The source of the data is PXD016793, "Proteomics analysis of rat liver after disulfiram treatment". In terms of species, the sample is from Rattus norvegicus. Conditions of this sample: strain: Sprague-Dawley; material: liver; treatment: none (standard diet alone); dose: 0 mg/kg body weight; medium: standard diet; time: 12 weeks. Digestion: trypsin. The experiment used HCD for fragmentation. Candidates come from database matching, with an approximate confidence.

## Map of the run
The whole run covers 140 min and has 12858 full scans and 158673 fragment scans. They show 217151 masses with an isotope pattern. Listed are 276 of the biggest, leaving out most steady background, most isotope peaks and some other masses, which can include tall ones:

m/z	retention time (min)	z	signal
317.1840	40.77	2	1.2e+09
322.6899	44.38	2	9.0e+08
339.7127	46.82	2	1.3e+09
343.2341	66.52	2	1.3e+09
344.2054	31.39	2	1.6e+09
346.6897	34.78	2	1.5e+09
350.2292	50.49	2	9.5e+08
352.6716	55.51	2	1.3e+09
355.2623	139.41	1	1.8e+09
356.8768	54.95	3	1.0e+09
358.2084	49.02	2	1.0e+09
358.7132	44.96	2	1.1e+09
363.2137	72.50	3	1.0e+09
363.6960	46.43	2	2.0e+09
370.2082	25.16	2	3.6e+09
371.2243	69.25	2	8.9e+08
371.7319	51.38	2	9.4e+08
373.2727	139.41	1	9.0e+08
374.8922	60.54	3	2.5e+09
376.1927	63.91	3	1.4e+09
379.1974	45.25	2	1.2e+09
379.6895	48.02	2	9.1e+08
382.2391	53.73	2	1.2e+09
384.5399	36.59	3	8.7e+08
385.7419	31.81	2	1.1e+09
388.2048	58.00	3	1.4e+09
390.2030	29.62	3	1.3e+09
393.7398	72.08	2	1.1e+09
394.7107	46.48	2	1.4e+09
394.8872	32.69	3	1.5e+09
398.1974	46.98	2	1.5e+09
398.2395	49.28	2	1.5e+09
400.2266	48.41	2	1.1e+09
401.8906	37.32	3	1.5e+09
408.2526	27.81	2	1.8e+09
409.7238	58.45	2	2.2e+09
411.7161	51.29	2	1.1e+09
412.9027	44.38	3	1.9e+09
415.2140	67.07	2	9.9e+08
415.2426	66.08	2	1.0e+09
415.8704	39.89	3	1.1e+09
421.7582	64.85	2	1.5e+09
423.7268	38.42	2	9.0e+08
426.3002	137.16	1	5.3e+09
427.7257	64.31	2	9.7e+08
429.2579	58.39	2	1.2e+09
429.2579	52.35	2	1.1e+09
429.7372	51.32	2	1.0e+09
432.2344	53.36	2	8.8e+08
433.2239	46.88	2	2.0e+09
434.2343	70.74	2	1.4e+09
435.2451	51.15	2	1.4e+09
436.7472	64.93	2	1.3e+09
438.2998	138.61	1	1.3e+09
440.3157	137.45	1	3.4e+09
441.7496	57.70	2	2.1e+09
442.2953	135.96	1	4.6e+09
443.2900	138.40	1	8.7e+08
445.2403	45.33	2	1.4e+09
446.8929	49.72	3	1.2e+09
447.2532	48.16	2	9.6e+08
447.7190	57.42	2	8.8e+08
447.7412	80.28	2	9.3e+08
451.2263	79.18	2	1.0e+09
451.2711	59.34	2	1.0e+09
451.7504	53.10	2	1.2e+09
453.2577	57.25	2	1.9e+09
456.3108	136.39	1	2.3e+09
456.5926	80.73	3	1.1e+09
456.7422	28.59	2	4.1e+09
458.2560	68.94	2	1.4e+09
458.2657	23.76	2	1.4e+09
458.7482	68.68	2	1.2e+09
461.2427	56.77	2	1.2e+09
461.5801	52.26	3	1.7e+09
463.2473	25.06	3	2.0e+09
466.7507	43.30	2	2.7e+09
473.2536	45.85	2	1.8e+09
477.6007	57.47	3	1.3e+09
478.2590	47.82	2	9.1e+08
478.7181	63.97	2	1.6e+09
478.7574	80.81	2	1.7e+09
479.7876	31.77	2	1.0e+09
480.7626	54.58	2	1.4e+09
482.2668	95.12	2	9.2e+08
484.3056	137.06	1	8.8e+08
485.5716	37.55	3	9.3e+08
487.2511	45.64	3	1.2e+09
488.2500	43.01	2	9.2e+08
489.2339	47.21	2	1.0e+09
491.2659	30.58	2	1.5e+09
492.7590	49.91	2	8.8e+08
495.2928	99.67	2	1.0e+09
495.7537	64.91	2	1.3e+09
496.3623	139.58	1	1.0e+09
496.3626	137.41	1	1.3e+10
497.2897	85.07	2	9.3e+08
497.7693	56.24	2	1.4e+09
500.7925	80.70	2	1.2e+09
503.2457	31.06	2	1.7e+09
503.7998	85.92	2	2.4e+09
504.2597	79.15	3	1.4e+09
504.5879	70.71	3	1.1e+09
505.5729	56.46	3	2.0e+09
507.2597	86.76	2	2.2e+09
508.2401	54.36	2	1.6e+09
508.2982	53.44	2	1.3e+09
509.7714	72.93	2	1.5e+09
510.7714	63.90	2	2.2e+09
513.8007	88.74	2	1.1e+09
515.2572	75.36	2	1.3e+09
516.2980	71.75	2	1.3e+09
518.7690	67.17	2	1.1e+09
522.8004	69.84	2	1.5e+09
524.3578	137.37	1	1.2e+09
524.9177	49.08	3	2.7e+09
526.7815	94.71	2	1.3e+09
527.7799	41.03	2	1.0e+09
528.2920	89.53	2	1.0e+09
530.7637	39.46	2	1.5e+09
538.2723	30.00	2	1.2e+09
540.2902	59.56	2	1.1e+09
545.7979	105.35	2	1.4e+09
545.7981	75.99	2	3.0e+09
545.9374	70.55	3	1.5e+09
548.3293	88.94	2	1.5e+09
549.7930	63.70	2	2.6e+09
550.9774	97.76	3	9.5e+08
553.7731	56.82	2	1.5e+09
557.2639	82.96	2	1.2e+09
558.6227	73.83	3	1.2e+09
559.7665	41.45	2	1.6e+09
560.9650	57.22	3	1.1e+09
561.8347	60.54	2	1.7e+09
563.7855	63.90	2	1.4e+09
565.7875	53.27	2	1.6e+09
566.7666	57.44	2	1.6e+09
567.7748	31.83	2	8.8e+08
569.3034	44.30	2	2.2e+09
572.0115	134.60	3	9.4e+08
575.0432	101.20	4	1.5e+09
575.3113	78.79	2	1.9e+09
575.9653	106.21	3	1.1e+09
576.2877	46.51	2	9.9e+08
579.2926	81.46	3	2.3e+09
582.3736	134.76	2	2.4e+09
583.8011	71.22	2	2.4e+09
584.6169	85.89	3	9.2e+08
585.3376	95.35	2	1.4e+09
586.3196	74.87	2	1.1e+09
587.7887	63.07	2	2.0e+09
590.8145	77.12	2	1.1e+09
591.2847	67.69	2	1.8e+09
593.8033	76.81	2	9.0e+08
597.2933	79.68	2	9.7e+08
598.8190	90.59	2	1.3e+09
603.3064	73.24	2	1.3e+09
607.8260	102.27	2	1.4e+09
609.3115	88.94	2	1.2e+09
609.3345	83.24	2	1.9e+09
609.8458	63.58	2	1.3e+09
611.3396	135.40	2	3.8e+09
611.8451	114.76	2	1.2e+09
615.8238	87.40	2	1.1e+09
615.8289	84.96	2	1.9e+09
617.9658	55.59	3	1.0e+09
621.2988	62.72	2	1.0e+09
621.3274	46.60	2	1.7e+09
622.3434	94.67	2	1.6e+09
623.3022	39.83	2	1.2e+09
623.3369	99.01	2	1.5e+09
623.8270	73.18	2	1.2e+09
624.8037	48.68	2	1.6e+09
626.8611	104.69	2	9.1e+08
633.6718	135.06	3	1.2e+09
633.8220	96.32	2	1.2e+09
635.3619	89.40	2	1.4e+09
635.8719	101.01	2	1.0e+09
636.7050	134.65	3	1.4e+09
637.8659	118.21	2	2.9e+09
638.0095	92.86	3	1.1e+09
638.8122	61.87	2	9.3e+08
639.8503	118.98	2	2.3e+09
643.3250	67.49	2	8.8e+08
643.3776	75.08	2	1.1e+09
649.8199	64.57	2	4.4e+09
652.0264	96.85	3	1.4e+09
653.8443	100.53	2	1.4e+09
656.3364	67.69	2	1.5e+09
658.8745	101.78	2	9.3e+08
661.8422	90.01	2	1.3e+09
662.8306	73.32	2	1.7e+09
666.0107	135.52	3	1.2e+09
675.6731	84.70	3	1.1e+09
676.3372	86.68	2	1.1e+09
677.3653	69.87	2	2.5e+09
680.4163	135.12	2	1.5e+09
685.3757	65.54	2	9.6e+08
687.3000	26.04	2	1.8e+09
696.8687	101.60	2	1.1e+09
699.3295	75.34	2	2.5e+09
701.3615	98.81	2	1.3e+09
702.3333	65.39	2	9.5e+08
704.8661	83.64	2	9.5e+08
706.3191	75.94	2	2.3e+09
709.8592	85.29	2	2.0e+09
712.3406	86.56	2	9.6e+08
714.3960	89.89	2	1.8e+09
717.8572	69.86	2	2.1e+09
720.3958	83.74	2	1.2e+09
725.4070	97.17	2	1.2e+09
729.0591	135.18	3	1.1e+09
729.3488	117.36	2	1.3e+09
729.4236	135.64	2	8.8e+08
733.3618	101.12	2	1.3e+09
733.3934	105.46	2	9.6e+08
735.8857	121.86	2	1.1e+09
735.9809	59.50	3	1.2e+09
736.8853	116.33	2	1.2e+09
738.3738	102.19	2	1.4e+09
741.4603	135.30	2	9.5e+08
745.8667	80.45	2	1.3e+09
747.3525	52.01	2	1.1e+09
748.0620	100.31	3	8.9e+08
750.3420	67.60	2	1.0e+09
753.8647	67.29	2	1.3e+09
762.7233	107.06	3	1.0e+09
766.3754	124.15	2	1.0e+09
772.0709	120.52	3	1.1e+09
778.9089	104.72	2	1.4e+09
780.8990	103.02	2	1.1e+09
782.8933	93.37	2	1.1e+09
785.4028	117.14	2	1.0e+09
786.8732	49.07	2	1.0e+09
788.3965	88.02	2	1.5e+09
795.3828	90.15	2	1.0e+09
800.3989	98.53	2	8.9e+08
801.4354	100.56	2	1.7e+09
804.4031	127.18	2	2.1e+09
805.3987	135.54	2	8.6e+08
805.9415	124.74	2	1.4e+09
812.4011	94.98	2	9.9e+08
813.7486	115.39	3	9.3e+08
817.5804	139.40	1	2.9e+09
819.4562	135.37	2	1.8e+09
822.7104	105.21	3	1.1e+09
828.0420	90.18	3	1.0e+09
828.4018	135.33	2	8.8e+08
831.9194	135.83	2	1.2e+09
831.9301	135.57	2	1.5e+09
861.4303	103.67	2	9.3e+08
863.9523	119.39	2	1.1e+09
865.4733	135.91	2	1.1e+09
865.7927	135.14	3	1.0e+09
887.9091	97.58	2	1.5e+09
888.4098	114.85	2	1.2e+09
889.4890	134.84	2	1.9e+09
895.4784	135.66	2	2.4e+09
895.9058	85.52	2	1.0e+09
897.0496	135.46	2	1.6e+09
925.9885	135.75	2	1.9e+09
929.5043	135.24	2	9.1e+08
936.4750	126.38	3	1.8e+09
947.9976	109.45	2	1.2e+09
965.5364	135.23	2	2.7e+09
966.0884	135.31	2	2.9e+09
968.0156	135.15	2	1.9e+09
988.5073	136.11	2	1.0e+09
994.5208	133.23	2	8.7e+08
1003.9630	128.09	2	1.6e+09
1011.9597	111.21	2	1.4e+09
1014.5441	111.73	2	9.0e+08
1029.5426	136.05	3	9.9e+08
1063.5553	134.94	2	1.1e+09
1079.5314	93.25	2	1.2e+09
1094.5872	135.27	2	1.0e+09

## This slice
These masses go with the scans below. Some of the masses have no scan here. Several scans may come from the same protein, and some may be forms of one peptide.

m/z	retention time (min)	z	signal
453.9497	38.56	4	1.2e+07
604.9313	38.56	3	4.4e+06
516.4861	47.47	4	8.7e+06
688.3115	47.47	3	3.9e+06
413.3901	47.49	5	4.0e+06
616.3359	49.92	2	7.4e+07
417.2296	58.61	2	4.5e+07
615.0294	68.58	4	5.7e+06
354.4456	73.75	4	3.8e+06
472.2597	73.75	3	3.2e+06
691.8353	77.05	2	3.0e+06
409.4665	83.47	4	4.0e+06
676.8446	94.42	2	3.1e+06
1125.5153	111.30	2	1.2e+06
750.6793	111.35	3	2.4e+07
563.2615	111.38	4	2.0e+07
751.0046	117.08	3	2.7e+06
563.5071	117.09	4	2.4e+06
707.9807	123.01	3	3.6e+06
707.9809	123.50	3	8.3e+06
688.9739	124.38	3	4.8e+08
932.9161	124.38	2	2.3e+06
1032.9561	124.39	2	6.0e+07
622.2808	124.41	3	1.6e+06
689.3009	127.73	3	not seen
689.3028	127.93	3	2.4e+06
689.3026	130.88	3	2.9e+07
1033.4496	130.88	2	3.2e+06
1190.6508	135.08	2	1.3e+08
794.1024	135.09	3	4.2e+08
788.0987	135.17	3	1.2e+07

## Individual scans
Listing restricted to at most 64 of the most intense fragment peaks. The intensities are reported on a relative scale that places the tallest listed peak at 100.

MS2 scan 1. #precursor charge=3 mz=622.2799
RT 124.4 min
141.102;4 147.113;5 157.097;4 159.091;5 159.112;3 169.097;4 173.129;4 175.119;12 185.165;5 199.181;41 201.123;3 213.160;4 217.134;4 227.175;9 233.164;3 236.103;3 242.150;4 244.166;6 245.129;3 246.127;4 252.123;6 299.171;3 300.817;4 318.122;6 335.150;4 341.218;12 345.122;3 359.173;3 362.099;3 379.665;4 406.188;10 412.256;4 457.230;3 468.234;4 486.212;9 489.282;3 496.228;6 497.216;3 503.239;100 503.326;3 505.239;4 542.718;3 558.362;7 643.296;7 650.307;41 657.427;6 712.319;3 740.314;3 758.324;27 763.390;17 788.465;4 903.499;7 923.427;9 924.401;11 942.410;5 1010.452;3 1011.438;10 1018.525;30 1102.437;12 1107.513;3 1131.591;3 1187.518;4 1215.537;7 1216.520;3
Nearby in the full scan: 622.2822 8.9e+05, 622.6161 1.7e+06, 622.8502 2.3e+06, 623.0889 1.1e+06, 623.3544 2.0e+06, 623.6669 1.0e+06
Ion assignments: y1 +R (175.119) | y2 +C(+57.02) (335.150) | y3 +A (406.188) | y4 +P (503.239) | y4²⁺ (252.123) | y5 +F (650.307) | y6 +L (763.390) | y7 +C(+57.02) (923.427) | y8 +S (1010.452) | y9 +P (1107.513) | b2 +PF (245.129) | b3 +N (359.173) | b4 +H (496.228) | b5 +F (643.296) | b6 +D (758.324) | b6²⁺ (379.665) | b8 +PS (942.410) | b9 +C(+57.02) (1102.437) | b10 +L (1215.537) | y2-NH3 (318.122) | y4-NH3 (486.212) | y8-NH3²⁺ (497.216) | b6-H2O (740.314) | b8-H2O (924.401) | b9-H2O²⁺ (542.718) | a2 (217.134) | a4 (468.234) | internal PA-CO (141.102) | internal PA (169.097) | internal PSC(+57.02) (345.122)
Proposed peptide: PFNHFDPSC(+57.02)LFPAC(+57.02)R - 99%
Source protein: Carbonic anhydrase 3 (Ca3, P14141)

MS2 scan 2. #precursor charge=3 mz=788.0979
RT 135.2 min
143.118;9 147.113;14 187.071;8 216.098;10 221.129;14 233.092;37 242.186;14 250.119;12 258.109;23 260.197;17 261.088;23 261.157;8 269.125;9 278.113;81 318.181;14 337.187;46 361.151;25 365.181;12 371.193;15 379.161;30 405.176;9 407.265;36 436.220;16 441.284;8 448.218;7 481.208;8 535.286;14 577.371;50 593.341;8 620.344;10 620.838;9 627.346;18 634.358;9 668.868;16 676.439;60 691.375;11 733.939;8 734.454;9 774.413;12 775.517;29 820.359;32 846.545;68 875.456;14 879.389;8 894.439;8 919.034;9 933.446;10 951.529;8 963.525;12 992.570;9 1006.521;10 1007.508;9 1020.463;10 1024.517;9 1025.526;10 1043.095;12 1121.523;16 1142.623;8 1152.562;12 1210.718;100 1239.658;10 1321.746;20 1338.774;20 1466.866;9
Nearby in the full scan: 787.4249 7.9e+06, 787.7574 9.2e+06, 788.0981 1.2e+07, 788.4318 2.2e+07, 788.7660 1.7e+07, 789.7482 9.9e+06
Ion assignments: y1 +K (147.113) | y2 +L (260.197) | y3 +F (407.265) | y5 +GI (577.371) | y6 +V (676.439) | y8 +AV (846.545) | y12 (1210.718) | y13 +Q (1338.774) | y14 +K (1466.866) | y14²⁺ (733.939) | y18²⁺ (919.034) | y19²⁺ +F (992.570) | y20²⁺ +T (1043.095) | b2 +YN (278.113) | b3 +T (379.161) | b9 (1024.517) | b10 +Q (1152.562) | y2-H2O (242.186) | y13-NH3 (1321.746) | b2-NH3 (261.088) | b3-H2O (361.151) | b8-NH3 (879.389) | a2 (250.119) | internal GE (187.071) | internal NT (216.098) | internal GEA (258.109) | internal GIF (318.181) | internal PD(-18.01)GI (365.181) | internal GEAL (371.193) | internal FGEA (405.176) | internal PD(-18.01)GIA (436.220) | internal ALKQ (441.284) | internal PD(-18.01)GIAV (535.286) | b9+i (1025.526)
Proposed peptide: YNTFGEALKQPD(-18.01)GIAVVGIFLK - 85%; alternatively another sequence or form - 15%
Source protein: Carbonic anhydrase 3 (Ca3, P14141)

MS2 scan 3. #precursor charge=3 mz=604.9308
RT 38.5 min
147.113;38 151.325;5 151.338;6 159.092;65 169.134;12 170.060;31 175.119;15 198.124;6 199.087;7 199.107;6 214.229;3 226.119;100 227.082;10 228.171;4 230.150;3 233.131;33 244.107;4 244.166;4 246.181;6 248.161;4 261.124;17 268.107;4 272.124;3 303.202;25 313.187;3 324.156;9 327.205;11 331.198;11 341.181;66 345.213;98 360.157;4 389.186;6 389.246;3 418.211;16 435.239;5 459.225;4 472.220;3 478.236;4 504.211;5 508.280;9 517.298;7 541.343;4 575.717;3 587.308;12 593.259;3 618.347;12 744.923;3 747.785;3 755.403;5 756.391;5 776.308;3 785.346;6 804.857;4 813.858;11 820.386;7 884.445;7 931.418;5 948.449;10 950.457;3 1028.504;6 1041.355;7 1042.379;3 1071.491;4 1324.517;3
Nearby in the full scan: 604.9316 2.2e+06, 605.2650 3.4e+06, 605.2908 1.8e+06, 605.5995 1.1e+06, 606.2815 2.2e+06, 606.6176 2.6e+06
Ion assignments: y1 +K (147.113) | y2 +V (246.181) | y3 +G (303.202) | y5 +VD (517.298) | y6 +T (618.347) | y7 +H (755.403) | y8 +E (884.445) | y10 +GS (1028.504) | y15²⁺ (785.346) | y16²⁺ +G (813.858) | b2 +WG (244.107) | y2-H2O (228.171) | y16-H2O²⁺ (804.857) | internal VDG (272.124) | W immonium (159.092)
Proposed peptide: WGSSDDHGSEHTVDGVK - 99%
Source protein: Carbonic anhydrase 3 (Ca3, P14141)

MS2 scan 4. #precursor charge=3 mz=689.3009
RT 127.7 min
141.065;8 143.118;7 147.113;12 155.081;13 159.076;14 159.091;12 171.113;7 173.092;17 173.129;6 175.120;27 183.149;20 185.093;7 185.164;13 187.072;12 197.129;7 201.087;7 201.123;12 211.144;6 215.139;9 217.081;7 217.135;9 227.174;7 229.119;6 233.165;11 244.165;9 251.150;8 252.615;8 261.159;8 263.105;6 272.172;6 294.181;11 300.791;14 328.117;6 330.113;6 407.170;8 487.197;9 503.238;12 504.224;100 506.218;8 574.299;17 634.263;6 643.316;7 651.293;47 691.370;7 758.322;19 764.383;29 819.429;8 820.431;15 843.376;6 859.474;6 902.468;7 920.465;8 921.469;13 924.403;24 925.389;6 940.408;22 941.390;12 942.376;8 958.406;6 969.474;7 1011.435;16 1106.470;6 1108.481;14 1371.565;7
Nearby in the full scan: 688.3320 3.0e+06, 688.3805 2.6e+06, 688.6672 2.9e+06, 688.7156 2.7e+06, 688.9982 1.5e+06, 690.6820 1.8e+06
Ion assignments: -
Proposed peptide: unidentified

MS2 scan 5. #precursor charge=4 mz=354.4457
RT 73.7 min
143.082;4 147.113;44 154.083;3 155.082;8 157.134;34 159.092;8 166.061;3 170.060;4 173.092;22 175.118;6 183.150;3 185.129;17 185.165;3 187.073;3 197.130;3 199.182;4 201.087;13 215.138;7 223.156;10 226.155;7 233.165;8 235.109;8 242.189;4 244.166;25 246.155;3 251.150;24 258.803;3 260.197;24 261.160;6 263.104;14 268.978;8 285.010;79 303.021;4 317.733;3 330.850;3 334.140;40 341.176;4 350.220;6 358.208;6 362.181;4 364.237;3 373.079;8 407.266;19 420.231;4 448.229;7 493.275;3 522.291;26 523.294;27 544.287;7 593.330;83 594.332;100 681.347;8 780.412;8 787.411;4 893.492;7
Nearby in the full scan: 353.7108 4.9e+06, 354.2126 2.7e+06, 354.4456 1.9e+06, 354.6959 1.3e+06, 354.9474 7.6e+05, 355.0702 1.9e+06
Ion assignments: y1 +K (147.113) | y2 +P (244.166) | y3 +N (358.208) | y4 +W (544.287) | y5 +H (681.347) | y5²⁺ (341.176) | y6 +V (780.412) | y7 +L (893.492) | b2 +AA (143.082) | y2-H2O (226.155) | W immonium (159.092)
Proposed peptide: AAELHLVHWNPK - 99%
Source protein: Carbonic anhydrase 3 (Ca3, P14141)

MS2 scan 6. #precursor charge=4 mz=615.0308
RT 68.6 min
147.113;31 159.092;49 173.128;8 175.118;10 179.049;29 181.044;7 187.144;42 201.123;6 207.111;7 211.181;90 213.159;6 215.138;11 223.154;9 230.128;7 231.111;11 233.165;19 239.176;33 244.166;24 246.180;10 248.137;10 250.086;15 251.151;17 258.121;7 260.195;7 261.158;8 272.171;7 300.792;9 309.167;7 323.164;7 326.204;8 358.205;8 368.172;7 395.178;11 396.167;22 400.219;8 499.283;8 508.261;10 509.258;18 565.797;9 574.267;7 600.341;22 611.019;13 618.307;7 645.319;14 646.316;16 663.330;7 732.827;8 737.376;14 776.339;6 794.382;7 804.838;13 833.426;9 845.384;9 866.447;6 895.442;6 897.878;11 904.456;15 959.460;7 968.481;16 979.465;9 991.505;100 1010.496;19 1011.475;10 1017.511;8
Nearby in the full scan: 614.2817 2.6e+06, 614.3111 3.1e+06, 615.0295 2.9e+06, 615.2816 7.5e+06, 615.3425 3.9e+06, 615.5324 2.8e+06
Ion assignments: y1 +K (147.113) | y2 +V (246.180) | y4 +D(-18.01)G (400.219) | y5 +V (499.283) | y6 +T (600.341) | y8 +EH (866.447) | y10 +GS (1010.496) | y11²⁺ +H (574.267) | y14²⁺ +SDD (732.827) | y15²⁺ +S (776.339) | y16²⁺ +G (804.838) | y17²⁺ +W (897.878) | b5 (663.330) | b2-H2O (258.121) | b3-H2O (395.178) | b3-NH3 (396.167) | b4-H2O (508.261) | b4-NH3 (509.258) | b5-H2O (645.319) | b5-NH3 (646.316) | b5-H2O²⁺ (323.164) | a2 (248.137) | W immonium (159.092)
Proposed peptide: QFHLHWGSSDDHGSEHTVD(-18.01)GVK - 85%; alternatively another sequence or form - 15%
Source protein: Carbonic anhydrase 3 (Ca3, P14141)

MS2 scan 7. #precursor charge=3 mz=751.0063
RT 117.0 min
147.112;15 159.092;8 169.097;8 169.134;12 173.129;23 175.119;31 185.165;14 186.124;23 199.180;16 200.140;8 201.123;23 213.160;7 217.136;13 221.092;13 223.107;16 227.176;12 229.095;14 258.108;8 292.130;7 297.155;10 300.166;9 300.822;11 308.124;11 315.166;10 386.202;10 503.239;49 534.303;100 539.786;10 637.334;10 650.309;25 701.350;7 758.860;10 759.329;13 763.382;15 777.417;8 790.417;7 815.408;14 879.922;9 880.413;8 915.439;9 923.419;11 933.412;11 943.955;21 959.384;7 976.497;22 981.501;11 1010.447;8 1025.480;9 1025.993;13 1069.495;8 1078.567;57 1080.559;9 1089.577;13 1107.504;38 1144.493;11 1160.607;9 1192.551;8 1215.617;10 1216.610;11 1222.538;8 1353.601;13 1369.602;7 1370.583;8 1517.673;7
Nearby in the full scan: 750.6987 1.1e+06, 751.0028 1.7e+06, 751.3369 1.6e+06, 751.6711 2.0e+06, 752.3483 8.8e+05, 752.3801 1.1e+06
Against scan 1, the neutral mass is about 386.18 Da heavier. The peaks in common include scan 1's y1, y4, y5, y6, y7, y8 and y9. Shifted by that mass: scan 1's b6 to 1144.493 (b10 here).
Ion assignments: y1 +R (175.119) | y4 +PAC(+57.02) (503.239) | y5 +F (650.309) | y6 +L (763.382) | y7 +C(+57.02) (923.419) | y8 +S (1010.447) | y9 +P (1107.504) | y10 +D (1222.538) | y11 +F (1369.602) | y15²⁺ (933.412) | b2 +GK (186.124) | b3 +E (315.166) | b4 +A (386.202) | b10 (1144.493) | b2-NH3 (169.097) | b3-H2O (297.155)
Proposed peptide: GKEAPFN(+0.98)HFDPSC(+57.02)LFPAC(+57.02)R - 90%
Source protein: Carbonic anhydrase 3 (Ca3, P14141)

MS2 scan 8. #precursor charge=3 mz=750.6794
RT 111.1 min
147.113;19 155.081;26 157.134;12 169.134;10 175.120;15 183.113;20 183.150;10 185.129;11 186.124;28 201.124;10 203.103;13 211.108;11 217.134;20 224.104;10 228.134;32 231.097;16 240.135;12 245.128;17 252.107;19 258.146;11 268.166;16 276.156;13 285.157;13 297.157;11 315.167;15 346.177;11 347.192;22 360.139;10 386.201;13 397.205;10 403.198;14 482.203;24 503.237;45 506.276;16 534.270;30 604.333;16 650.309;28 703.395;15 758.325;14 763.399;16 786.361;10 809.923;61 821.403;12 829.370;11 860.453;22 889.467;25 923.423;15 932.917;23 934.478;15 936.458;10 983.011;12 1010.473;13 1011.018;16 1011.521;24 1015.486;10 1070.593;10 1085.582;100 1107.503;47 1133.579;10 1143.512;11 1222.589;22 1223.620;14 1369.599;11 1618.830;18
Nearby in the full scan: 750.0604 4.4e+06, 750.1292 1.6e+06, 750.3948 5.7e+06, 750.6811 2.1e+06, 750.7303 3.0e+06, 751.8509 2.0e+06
Against scan 7, the neutral mass is about 0.98 Da lighter. The peaks in common include scan 7's b4, y1, y4, y5, y6, y7, y9 and y11. Moved by the same mass, divided by the ion's charge: that scan's b10 to 1143.512, y15²⁺ to 932.917.
Ion assignments: y1 +R (175.120) | y4 +PAC(+57.02) (503.237) | y5 +F (650.309) | y6 +L (763.399) | y7 +C(+57.02) (923.423) | y8 +S (1010.473) | y9 +P (1107.503) | y11 +FD (1369.599) | y15²⁺ (932.917) | b2 +GK (186.124) | b3 +E (315.167) | b4 +A (386.201) | b10 (1143.512) | b3-H2O (297.157) | internal PFNHFD (758.325)
Proposed peptide: GKEAPFNHFDPSC(+57.02)LFPAC(+57.02)R - 99%
Source protein: Carbonic anhydrase 3 (Ca3, P14141)

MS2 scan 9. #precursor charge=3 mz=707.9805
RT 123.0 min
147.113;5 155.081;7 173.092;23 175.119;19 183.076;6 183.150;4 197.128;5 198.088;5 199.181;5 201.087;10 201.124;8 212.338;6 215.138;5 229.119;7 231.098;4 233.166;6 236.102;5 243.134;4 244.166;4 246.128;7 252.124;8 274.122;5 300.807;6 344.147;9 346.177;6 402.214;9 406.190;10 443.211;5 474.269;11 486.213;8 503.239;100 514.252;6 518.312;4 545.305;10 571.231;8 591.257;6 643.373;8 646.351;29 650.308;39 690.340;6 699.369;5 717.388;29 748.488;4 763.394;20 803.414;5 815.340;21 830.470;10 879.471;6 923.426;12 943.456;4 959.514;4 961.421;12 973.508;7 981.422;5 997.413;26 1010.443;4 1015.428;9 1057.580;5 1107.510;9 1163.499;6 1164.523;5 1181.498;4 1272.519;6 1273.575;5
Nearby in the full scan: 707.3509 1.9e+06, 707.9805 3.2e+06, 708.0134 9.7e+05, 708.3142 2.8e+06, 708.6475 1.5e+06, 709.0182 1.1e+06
Compared with scan 8, the neutral mass is about 128.10 Da lighter. Shared peaks include that scan's y1, y4, y5, y6, y7 and y9. Shifted by that mass: scan 8's b10 to 1015.428 (b8 here).
Ion assignments: y1 +R (175.119) | y3 +AC(+57.02) (406.190) | y4 +P (503.239) | y4²⁺ (252.124) | y5 +F (650.308) | y6 +L (763.394) | y7 +C(+57.02) (923.426) | y8 +S (1010.443) | y9 +P (1107.510) | y15²⁺ (961.421) | b2 +EA (201.087) | b8 (1015.428) | y4-NH3 (486.213) | b2-H2O (183.076) | b8-H2O (997.413) | b10-H2O (1181.498) | b10-H2O²⁺ (591.257) | a2 (173.092) | internal C(+57.02)L-CO (246.128) | internal C(+57.02)L (274.122) | internal NH(+57.02)FD (571.231)
Proposed peptide: EAPFNH(+57.02)FDPSC(+57.02)LFPAC(+57.02)R - 65%; alternatively another sequence or form - 35%
Source protein: Carbonic anhydrase 3 (Ca3, P14141), if the peptide is right

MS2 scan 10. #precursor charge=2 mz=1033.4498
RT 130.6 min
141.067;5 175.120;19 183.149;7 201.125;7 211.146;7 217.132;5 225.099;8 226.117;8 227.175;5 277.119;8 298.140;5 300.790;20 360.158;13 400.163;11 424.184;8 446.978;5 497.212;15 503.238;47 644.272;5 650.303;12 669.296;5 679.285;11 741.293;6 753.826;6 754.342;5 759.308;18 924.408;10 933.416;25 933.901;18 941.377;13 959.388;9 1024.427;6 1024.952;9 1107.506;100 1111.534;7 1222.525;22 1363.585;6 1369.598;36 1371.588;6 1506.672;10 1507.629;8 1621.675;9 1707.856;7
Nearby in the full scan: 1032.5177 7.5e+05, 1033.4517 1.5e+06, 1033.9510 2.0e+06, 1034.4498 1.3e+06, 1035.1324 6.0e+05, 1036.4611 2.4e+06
Against scan 7, this peptide measures about 185.11 Da lighter. Shared peaks include scan 7's y1, y4, y5, y9, y10, y11 and y15²⁺. Shifted by that mass: scan 7's b10 to 959.388 (b8 here).
Ion assignments: y1 +R (175.120) | y4 +PAC(+57.02) (503.238) | y5 +F (650.303) | y9 (1107.506) | y10 +D (1222.525) | y11 +F (1369.598) | y12 +H (1506.672) | y12²⁺ (753.826) | y13 +N(+0.98) (1621.675) | y15²⁺ +PF (933.416) | b3 +EAP (298.140) | b8 (959.388) | y8-NH3²⁺ (497.212) | y15-H2O²⁺ (924.408) | b6-H2O (679.285) | b8-H2O (941.377) | parent-H2O²⁺ (1024.427) | parent-NH3²⁺ (1024.952) | internal PFN(+0.98) (360.158) | internal FN(+0.98)H (400.163) | internal PFN(+0.98)HFD (759.308)
Proposed peptide: EAPFN(+0.98)HFDPSC(+57.02)LFPAC(+57.02)R - 98%
Source protein: Carbonic anhydrase 3 (Ca3, P14141)

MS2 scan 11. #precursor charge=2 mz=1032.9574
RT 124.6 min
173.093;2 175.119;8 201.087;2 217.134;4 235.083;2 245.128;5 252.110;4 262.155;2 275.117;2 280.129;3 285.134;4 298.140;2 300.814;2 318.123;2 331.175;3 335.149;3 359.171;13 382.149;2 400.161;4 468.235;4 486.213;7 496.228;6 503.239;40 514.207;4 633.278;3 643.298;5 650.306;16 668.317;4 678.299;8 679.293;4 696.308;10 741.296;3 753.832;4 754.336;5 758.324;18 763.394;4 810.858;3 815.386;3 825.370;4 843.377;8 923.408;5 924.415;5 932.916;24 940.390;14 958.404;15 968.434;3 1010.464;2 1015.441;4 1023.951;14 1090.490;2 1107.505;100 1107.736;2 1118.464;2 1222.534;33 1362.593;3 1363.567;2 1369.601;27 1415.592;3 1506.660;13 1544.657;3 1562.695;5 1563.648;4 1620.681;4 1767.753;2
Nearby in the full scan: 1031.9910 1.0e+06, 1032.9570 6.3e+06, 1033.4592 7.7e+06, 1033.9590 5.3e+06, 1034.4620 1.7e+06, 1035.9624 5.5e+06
Relative to scan 10, the neutral mass is about 0.98 Da lighter. Shared peaks include scan 10's y1, y4, y5, y9, y10, y11, y12 and y12²⁺. Moved by the same mass, divided by the ion's charge: that scan's b8 to 958.404, y15²⁺ to 932.916.
Ion assignments: y1 +R (175.119) | y2 +C(+57.02) (335.149) | y4 +PA (503.239) | y5 +F (650.306) | y6 +L (763.394) | y8 +SC(+57.02) (1010.464) | y9 +P (1107.505) | y10 +D (1222.534) | y11 +F (1369.601) | y12 +H (1506.660) | y12²⁺ (753.832) | y13²⁺ +N (810.858) | y14 +F (1767.753) | y15²⁺ +P (932.916) | y16²⁺ +A (968.434) | b2 +EA (201.087) | b3 +P (298.140) | b6 +FNH (696.308) | b7 +F (843.377) | b8 +D (958.404) | b12 (1415.592) | y2-NH3 (318.123) | y4-NH3 (486.213) | y5-NH3 (633.278) | y9-NH3 (1090.490) | b3-H2O (280.129) | b6-H2O (678.299) | b7-H2O (825.370) | b8-H2O (940.390) | b13-H2O (1544.657) | a2 (173.093) | a6 (668.317) | a7 (815.386) | parent-H2O²⁺ (1023.951) | internal PF-CO (217.134) | internal PF (245.128) | internal NH (252.110) | internal HF (285.134) | internal PFN (359.171) | internal HFD (400.161) | internal PFNH (496.228) | internal NHFD (514.207) | internal PFNHF (643.298) | internal PFNHFD (758.324) | y12²⁺+i (754.336)
Proposed peptide: EAPFNHFDPSC(+57.02)LFPAC(+57.02)R - 99%
Source protein: Carbonic anhydrase 3 (Ca3, P14141)

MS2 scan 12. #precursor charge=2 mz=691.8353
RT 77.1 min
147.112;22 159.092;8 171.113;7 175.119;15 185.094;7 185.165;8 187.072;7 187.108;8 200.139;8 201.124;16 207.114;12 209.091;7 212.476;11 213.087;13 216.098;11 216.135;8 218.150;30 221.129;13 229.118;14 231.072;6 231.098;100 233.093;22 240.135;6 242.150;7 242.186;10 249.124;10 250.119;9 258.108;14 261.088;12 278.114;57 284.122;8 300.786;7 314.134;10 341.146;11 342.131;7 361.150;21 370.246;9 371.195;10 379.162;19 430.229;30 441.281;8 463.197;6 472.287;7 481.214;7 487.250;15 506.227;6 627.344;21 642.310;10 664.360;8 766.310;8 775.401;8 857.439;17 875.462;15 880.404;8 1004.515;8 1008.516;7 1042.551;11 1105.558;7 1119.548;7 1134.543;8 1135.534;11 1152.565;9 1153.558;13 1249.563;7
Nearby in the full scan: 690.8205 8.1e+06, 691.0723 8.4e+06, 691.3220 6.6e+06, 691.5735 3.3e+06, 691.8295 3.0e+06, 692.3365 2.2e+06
Against scan 2, the neutral mass is about 979.62 Da lighter. Recurring here: that scan's b2, b3 and b10. Shifted by that mass: that scan's y12 to 231.098 (y2 here), y14 to 487.250 (y4 here).
Ion assignments: y2 +PD (231.098) | y4 +KQ (487.250) | y8 (857.439) | y9 +F (1004.515) | y10 +T (1105.558) | b2 +YN (278.114) | b3 +T (379.162) | b10 (1152.565) | y2-H2O (213.087) | y3-H2O (341.146) | y3-NH3 (342.131) | b2-NH3 (261.088) | b3-H2O (361.150) | b7-NH3 (766.310) | b10-H2O (1134.543) | b10-NH3 (1135.534) | a2 (250.119) | internal GEA (258.108) | internal LKQ (370.246) | internal GEAL (371.195) | internal ALKQ (441.281)
Proposed peptide: YNTFGEALKQPD - 90%
Source protein: Carbonic anhydrase 3 (Ca3, P14141)

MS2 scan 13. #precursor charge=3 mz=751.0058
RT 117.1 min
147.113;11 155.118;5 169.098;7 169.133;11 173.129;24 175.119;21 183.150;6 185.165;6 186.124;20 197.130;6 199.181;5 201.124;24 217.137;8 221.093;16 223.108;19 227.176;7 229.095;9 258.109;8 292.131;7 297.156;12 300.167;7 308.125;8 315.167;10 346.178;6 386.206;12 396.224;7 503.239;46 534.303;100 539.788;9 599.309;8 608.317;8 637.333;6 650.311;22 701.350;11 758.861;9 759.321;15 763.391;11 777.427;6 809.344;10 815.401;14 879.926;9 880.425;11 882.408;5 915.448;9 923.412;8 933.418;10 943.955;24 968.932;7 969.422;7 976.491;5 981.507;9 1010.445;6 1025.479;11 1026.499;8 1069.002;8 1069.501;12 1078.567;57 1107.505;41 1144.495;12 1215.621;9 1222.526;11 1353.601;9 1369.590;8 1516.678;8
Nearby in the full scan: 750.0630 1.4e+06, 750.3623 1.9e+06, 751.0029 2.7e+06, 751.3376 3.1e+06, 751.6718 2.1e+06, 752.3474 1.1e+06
The same precursor as scan 7 and at about the same time. Recurring here: scan 7's y5, y6, y7, y8, y9, y10, y11 and y15²⁺.
Ion assignments: y1 +R (175.119) | y4 +PAC(+57.02) (503.239) | y5 +F (650.311) | y6 +L (763.391) | y7 +C(+57.02) (923.412) | y8 +S (1010.445) | y9 +P (1107.505) | y10 +D (1222.526) | y11 +F (1369.590) | y15²⁺ (933.418) | y16²⁺ +A (968.932) | b2 +GK (186.124) | b3 +E (315.167) | b4 +A (386.206) | b8 (882.408) | b10 +FD (1144.495) | b2-NH3 (169.098) | b3-H2O (297.156)
Proposed peptide: GKEAPFN(+0.98)HFDPSC(+57.02)LFPAC(+57.02)R - 95%
Source protein: Carbonic anhydrase 3 (Ca3, P14141)

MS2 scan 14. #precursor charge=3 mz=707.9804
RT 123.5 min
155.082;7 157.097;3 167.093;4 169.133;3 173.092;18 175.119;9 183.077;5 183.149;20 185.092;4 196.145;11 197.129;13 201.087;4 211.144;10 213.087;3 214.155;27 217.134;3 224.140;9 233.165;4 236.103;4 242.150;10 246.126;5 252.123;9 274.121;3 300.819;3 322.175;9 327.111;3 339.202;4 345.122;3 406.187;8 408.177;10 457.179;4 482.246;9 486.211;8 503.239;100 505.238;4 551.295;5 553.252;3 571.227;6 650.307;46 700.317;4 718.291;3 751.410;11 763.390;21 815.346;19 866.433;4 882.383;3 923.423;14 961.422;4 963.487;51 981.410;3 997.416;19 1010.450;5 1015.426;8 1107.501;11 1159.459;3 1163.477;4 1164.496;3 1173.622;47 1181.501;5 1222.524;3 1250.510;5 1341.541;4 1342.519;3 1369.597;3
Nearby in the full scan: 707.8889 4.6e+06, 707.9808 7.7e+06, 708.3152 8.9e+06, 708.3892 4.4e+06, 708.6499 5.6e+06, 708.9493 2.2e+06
Relative to scan 11, this peptide measures about 57.02 Da heavier. Recurring here: that scan's y1, y4, y5, y6, y8, y9, y10 and y11. Shifted by that mass, divided by the ion's charge: scan 11's b8 to 1015.426, y15²⁺ to 961.422.
Ion assignments: y1 +R (175.119) | y3 +AC(+57.02) (406.187) | y4 +P (503.239) | y4²⁺ (252.123) | y5 +F (650.307) | y6 +L (763.390) | y7 +C(+57.02) (923.423) | y8 +S (1010.450) | y9 +P (1107.501) | y10 +D (1222.524) | y11 +F (1369.597) | y15²⁺ (961.422) | b2 +EA (201.087) | b8 (1015.426) | y4-NH3 (486.211) | b2-H2O (183.077) | b7-H2O (882.383) | b8-H2O (997.416) | b10-H2O (1181.501) | b11-H2O (1341.541) | b11-NH3 (1342.519) | a2 (173.092) | internal PS-CO (157.097) | internal PS (185.092) | internal DP (213.087) | internal C(+57.02)L-CO (246.126) | internal C(+57.02)L (274.121) | internal PSC(+57.02)-H2O (327.111) | internal PSC(+57.02) (345.122) | internal H(+57.02)FD (457.179) | internal PFNH(+57.02) (553.252) | internal NH(+57.02)FD (571.227) | internal PFNH(+57.02)F (700.317) | internal PFNH(+57.02)FD (815.346)
Proposed peptide: EAPFNH(+57.02)FDPSC(+57.02)LFPAC(+57.02)R - 70%; alternatively another sequence or form - 30%
Source protein: Carbonic anhydrase 3 (Ca3, P14141), if the peptide is right

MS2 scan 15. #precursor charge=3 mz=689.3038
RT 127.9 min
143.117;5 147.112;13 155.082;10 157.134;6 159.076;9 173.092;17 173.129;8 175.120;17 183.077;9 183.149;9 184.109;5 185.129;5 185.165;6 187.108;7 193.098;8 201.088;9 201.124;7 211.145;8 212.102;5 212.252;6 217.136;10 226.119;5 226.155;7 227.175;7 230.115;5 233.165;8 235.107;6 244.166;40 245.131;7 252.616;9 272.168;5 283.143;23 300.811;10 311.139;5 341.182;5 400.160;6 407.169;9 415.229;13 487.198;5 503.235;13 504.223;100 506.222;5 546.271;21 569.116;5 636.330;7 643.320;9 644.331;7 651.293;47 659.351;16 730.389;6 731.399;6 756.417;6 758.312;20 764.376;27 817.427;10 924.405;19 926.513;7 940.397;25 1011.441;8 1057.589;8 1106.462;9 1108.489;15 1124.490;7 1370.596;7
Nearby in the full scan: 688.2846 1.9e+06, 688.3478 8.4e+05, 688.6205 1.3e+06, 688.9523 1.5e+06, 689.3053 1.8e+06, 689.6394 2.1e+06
Ion assignments: -
Proposed peptide: unknown

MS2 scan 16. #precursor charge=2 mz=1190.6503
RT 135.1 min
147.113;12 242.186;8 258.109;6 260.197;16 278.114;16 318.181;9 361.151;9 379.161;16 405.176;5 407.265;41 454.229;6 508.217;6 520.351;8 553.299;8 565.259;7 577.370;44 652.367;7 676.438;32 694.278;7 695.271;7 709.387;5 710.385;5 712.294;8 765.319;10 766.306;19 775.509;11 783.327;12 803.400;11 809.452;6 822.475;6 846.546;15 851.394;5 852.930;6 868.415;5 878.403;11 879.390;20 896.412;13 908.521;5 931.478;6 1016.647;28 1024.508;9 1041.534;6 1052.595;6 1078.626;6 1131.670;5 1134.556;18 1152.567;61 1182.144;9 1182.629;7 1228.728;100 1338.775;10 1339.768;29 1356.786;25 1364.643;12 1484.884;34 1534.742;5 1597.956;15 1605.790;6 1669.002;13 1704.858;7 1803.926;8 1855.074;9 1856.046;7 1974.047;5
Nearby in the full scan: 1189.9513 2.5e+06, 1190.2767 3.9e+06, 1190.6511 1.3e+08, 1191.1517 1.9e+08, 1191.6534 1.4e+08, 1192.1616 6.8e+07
Against scan 2, the neutral mass is about 18.01 Da heavier. Recurring here: scan 2's b9, b10, y1, y2, y3, y5, y6 and y8. Shifted by that mass: scan 2's y12 to 1228.728, y13 to 1356.786, y14 to 1484.884.
Ion assignments: y1 +K (147.113) | y2 +L (260.197) | y3 +F (407.265) | y4 +I (520.351) | y5 +G (577.370) | y6 +V (676.438) | y7 +V (775.509) | y8 +A (846.546) | y10 +GI (1016.647) | y11 +D (1131.670) | y12 +P (1228.728) | y13 +Q (1356.786) | y14 +K (1484.884) | y15 +L (1597.956) | y16 +A (1669.002) | y18 +GE (1855.074) | b2 +YN (278.114) | b3 +T (379.161) | b6 +FGE (712.294) | b7 +A (783.327) | b8 +L (896.412) | b9 +K (1024.508) | b10 +Q (1152.567) | b12 +PD (1364.643) | b14 +GI (1534.742) | b15 +A (1605.790) | b15²⁺ (803.400) | b16 +V (1704.858) | b16²⁺ (852.930) | b17 +V (1803.926) | b19 +GI (1974.047) | y2-H2O (242.186) | y13-H2O (1338.775) | y13-NH3 (1339.768) | b3-H2O (361.151) | b4-H2O (508.217) | b6-H2O (694.278) | b6-NH3 (695.271) | b7-H2O (765.319) | b7-NH3 (766.306) | b8-H2O (878.403) | b8-NH3 (879.390) | b10-H2O (1134.556) | a8 (868.415) | parent-NH3²⁺ (1182.144) | internal GEA (258.109) | internal GIF (318.181) | internal FGEA (405.176) | internal PDGIA (454.229) | internal PDGIAV (553.299)
Proposed peptide: YNTFGEALKQPDGIAVVGIFLK - 99%
Source protein: Carbonic anhydrase 3 (Ca3, P14141)

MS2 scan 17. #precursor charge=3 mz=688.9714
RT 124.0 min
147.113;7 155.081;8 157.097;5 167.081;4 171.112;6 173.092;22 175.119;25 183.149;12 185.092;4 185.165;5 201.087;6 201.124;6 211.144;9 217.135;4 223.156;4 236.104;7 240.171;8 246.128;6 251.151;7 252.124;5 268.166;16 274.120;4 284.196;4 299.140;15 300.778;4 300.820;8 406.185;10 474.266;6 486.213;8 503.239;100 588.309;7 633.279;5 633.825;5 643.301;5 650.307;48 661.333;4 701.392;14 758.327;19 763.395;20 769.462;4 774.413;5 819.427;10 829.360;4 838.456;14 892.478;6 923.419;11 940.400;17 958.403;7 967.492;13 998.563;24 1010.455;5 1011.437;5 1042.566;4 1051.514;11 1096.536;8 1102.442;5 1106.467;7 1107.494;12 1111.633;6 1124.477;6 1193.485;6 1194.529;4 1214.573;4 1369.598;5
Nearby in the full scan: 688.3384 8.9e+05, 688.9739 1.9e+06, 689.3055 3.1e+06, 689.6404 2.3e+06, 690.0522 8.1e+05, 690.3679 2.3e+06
Same neutral mass as scan 11, in a different charge state. The peaks in common include that scan's b8, y1, y4, y5, y6, y8, y9 and y11.
Ion assignments: y1 +R (175.119) | y3 +AC(+57.02) (406.185) | y4 +P (503.239) | y4²⁺ (252.124) | y5 +F (650.307) | y6 +L (763.395) | y7 +C(+57.02) (923.419) | y8 +S (1010.455) | y9 +P (1107.494) | y11 +FD (1369.598) | b2 +EA (201.087) | b8 (958.403) | y4-NH3 (486.213) | y5-NH3 (633.279) | b8-H2O (940.400) | b10-H2O (1124.477) | a2 (173.092) | internal PS-CO (157.097) | internal PS-H2O (167.081) | internal PS (185.092) | internal C(+57.02)L-CO (246.128) | internal C(+57.02)L (274.120) | internal PFNHF (643.301) | internal PFNHFD (758.327)
Proposed peptide: EAPFNHFDPSC(+57.02)LFPAC(+57.02)R - 99%
Source protein: Carbonic anhydrase 3 (Ca3, P14141)

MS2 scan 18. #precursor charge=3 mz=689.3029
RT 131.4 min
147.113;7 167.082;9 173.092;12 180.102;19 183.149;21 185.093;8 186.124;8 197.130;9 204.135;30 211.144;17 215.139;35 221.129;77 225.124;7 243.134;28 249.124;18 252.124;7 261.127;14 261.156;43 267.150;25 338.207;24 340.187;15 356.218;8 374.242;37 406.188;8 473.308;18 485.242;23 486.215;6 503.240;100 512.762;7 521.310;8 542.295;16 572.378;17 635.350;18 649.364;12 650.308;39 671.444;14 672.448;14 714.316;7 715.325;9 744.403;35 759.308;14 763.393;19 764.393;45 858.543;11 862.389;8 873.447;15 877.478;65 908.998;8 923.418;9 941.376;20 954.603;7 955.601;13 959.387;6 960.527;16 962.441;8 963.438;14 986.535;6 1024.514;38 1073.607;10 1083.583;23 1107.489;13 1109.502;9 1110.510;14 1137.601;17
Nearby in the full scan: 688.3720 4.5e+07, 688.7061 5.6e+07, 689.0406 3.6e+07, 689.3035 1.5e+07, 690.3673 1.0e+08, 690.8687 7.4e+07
The same neutral mass as scan 10, at another charge. Shared peaks include that scan's b8, y4 and y5.
Ion assignments: y3 +AC(+57.02)R (406.188) | y4 +P (503.240) | y4²⁺ (252.124) | y5 +F (650.308) | y6 +L (763.393) | y7 +C(+57.02) (923.418) | b8 (959.387) | y4-NH3 (486.215) | b8-H2O (941.376) | a2 (173.092)
Proposed peptide: EAPFN(+0.98)HFDPSC(+57.02)LFPAC(+57.02)R - 80%; alternatively another sequence or form - 20%
Source protein: Carbonic anhydrase 3 (Ca3, P14141), if the peptide is right

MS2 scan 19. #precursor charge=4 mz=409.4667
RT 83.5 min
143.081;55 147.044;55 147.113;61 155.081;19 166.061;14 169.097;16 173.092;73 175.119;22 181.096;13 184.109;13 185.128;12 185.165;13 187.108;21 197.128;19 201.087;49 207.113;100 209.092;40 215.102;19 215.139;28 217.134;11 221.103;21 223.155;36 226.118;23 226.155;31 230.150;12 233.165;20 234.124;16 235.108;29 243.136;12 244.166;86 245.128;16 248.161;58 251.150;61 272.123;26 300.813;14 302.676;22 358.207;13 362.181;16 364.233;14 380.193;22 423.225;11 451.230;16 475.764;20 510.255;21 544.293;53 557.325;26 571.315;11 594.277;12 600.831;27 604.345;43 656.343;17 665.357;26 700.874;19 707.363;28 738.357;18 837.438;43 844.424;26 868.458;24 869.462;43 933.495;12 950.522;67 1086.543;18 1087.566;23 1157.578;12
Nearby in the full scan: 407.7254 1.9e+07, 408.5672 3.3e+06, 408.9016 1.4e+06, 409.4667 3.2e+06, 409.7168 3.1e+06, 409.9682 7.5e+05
Against scan 5, the neutral mass is about 220.08 Da heavier. Shared peaks include that scan's y1, y2, y3 and y4.
Ion assignments: y1 +K (147.113) | y2 +P (244.166) | y3 +N (358.207) | y4 +W (544.293) | y5 +H(+57.02) (738.357) | y6 +V (837.438) | y7 +L (950.522) | y7²⁺ (475.764) | y8 +H (1087.566) | y9²⁺ +L (600.831) | y10²⁺ +E (665.357) | y11²⁺ +A (700.874) | b2 +YA (235.108) | y2-H2O (226.155) | y7-NH3 (933.495) | y10-H2O²⁺ (656.343) | a2 (207.113) | internal AAE (272.123) | internal ELH-H2O (362.181) | internal LHL (364.233) | internal ELH (380.193) | internal AELH (451.230) | internal VH(+57.02)WN (594.277)
Proposed peptide: YAAELHLVH(+57.02)WNPK - 75%; alternatively another sequence or form - 25%
Source protein: Carbonic anhydrase 3 (Ca3, P14141), if the peptide is right

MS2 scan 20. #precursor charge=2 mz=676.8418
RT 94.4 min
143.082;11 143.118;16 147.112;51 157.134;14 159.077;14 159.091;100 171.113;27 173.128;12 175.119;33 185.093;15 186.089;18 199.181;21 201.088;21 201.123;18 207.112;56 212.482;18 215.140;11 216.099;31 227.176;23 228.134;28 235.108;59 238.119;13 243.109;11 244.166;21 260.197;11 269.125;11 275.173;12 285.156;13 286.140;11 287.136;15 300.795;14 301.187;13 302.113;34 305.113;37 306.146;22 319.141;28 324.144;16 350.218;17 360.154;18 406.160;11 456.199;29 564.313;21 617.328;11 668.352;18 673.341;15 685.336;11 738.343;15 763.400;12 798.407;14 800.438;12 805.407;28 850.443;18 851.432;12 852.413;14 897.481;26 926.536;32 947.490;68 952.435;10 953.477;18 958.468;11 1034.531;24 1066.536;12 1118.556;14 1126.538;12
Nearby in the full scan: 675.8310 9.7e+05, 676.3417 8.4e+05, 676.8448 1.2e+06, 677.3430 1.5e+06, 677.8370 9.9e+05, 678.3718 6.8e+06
Ion assignments: y2 +WN (319.141) | y3 +H (456.199) | y5 +LV (668.352) | y6 +H (805.407) | y9 +AEL (1118.556) | b2 +YA (235.108) | b3 +A (306.146) | b6 +ELH (685.336) | b7 +L (798.407) | b8 +V (897.481) | b9 +H (1034.531) | y2-NH3 (302.113) | a2 (207.112) | internal HLV (350.218) | W immonium (159.091)
Proposed peptide: YAAELHLVHWN - 99%
Source protein: Carbonic anhydrase 3 (Ca3, P14141) (or a close relative)

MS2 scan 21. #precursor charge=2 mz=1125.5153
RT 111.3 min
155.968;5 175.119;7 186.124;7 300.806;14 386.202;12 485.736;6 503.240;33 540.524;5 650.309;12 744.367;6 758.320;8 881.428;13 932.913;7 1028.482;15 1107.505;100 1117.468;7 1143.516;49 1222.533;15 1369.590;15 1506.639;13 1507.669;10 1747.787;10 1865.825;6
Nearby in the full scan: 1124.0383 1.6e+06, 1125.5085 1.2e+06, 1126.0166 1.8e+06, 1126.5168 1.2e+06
The same neutral mass as scan 8, in a different charge state and at about the same time. The peaks in common include that scan's b4, b10, y1, y4, y5, y9, y11 and y15²⁺.
Ion assignments: y1 +R (175.119) | y4 +PAC(+57.02) (503.240) | y5 +F (650.309) | y9 (1107.505) | y10 +D (1222.533) | y11 +F (1369.590) | y12 +H (1506.639) | y15²⁺ +PFN (932.913) | b2 +GK (186.124) | b4 +EA (386.202) | b7 +PFN (744.367) | b8 +H (881.428) | b9 +F (1028.482) | b10 +D (1143.516) | b15 (1747.787) | internal PFNHFD (758.320)
Proposed peptide: GKEAPFNHFDPSC(+57.02)LFPAC(+57.02)R - 99%
Source protein: Carbonic anhydrase 3 (Ca3, P14141)

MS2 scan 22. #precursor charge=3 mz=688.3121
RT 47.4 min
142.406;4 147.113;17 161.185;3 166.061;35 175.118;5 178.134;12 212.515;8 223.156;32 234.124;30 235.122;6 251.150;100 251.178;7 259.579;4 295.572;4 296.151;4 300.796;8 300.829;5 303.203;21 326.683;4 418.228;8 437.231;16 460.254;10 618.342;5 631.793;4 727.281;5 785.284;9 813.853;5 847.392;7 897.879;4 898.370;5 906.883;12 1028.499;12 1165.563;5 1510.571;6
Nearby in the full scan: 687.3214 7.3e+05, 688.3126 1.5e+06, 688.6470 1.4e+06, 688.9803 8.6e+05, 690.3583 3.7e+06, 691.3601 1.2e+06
Relative to scan 3, this peptide measures about 250.14 Da heavier. Shared peaks include that scan's y1, y3, y6, y10 and y16²⁺.
Ion assignments: y1 +K (147.113) | y3 +GV (303.203) | y4 +D (418.228) | y6 +TV (618.342) | y10 (1028.499) | y11 +H (1165.563) | y16²⁺ (813.853) | b2 +LH (251.150) | b3 +W (437.231) | b8 (898.370) | y12-H2O²⁺ (631.793) | y17-H2O²⁺ (897.879) | a2 (223.156)
Proposed peptide: LHWGSSDDHGSEHTVDGVK - 90%
Source protein: Carbonic anhydrase 3 (Ca3, P14141)

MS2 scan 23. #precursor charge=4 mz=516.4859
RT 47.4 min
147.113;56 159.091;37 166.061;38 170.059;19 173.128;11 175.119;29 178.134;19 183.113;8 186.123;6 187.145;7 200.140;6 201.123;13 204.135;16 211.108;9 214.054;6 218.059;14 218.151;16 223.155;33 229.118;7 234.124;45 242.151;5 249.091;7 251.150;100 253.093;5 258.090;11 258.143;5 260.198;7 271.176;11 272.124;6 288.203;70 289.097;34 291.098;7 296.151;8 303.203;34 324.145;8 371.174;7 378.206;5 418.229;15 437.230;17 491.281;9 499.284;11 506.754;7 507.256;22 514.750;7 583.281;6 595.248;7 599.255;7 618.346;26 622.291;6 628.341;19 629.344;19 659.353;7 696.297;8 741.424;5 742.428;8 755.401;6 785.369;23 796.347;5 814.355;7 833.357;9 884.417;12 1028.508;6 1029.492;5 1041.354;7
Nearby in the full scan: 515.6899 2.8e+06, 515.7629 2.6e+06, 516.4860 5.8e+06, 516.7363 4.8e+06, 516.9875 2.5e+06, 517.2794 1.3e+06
The same neutral mass as scan 22, at another charge and at about the same time. Shared peaks include scan 22's b2, b3, y1, y3, y4, y6 and y10.
Ion assignments: y1 +K (147.113) | y3 +GV (303.203) | y4 +D (418.229) | y6 +TV (618.346) | y7 +H (755.401) | y7²⁺ (378.206) | y10 +GSE (1028.508) | y10²⁺ (514.750) | y11²⁺ +H (583.281) | b2 +LH (251.150) | b3 +W (437.230) | y5-H2O (499.284) | b15-H2O²⁺ (814.355) | a2 (223.155) | internal VDG (272.124) | W immonium (159.091)
Proposed peptide: LHWGSSDDHGSEHTVDGVK - 99%
Source protein: Carbonic anhydrase 3 (Ca3, P14141)

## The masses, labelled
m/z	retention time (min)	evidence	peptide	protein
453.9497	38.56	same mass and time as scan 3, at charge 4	WGSSDDHGSEHTVDGVK	Ca3
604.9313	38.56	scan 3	WGSSDDHGSEHTVDGVK	Ca3
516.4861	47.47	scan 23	LHWGSSDDHGSEHTVDGVK	Ca3
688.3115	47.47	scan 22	LHWGSSDDHGSEHTVDGVK	Ca3
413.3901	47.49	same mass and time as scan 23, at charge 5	LHWGSSDDHGSEHTVDGVK	Ca3
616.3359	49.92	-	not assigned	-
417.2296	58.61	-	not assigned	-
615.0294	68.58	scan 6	QFHLHWGSSDDHGSEHTVD(-18.01)GVK	Ca3
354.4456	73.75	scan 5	AAELHLVHWNPK	Ca3
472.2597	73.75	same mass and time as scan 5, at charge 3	AAELHLVHWNPK	Ca3
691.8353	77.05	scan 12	YNTFGEALKQPD	Ca3
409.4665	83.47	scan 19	YAAELHLVH(+57.02)WNPK (uncertain)	Ca3, if the peptide is right
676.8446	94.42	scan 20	YAAELHLVHWN	Ca3 (or a close relative)
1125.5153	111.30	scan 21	GKEAPFNHFDPSC(+57.02)LFPAC(+57.02)R	Ca3
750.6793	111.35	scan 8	GKEAPFNHFDPSC(+57.02)LFPAC(+57.02)R	Ca3
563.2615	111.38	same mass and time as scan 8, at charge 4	GKEAPFNHFDPSC(+57.02)LFPAC(+57.02)R	Ca3
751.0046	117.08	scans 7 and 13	GKEAPFN(+0.98)HFDPSC(+57.02)LFPAC(+57.02)R	Ca3
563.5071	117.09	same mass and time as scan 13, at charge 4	GKEAPFN(+0.98)HFDPSC(+57.02)LFPAC(+57.02)R	Ca3
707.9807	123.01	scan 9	EAPFNH(+57.02)FDPSC(+57.02)LFPAC(+57.02)R (uncertain)	Ca3, if the peptide is right
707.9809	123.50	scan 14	EAPFNH(+57.02)FDPSC(+57.02)LFPAC(+57.02)R (uncertain)	Ca3, if the peptide is right
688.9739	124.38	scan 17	EAPFNHFDPSC(+57.02)LFPAC(+57.02)R	Ca3
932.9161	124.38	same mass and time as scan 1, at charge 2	PFNHFDPSC(+57.02)LFPAC(+57.02)R	Ca3
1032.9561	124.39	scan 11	EAPFNHFDPSC(+57.02)LFPAC(+57.02)R	Ca3
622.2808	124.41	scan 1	PFNHFDPSC(+57.02)LFPAC(+57.02)R	Ca3
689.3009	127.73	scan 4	not assigned	-
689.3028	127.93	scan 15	not assigned	-
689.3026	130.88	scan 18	EAPFN(+0.98)HFDPSC(+57.02)LFPAC(+57.02)R (uncertain)	Ca3, if the peptide is right
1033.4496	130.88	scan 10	EAPFN(+0.98)HFDPSC(+57.02)LFPAC(+57.02)R	Ca3
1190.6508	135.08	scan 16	YNTFGEALKQPDGIAVVGIFLK	Ca3
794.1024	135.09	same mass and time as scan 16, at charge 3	YNTFGEALKQPDGIAVVGIFLK	Ca3
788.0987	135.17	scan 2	YNTFGEALKQPD(-18.01)GIAVVGIFLK	Ca3

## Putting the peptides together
- Scans 1, 2, 3, 5, 6, 7, 8, 10, 11, 12, 13, 16, 17, 20, 21, 22 and 23: 10 peptides of Carbonic anhydrase 3 (Ca3, P14141). These scans cover residues 92-148 and 170-188 of its 260 residues. 1 of the peptides could also come from a close relative. Scans 9, 14, 18 and 19 may belong here too.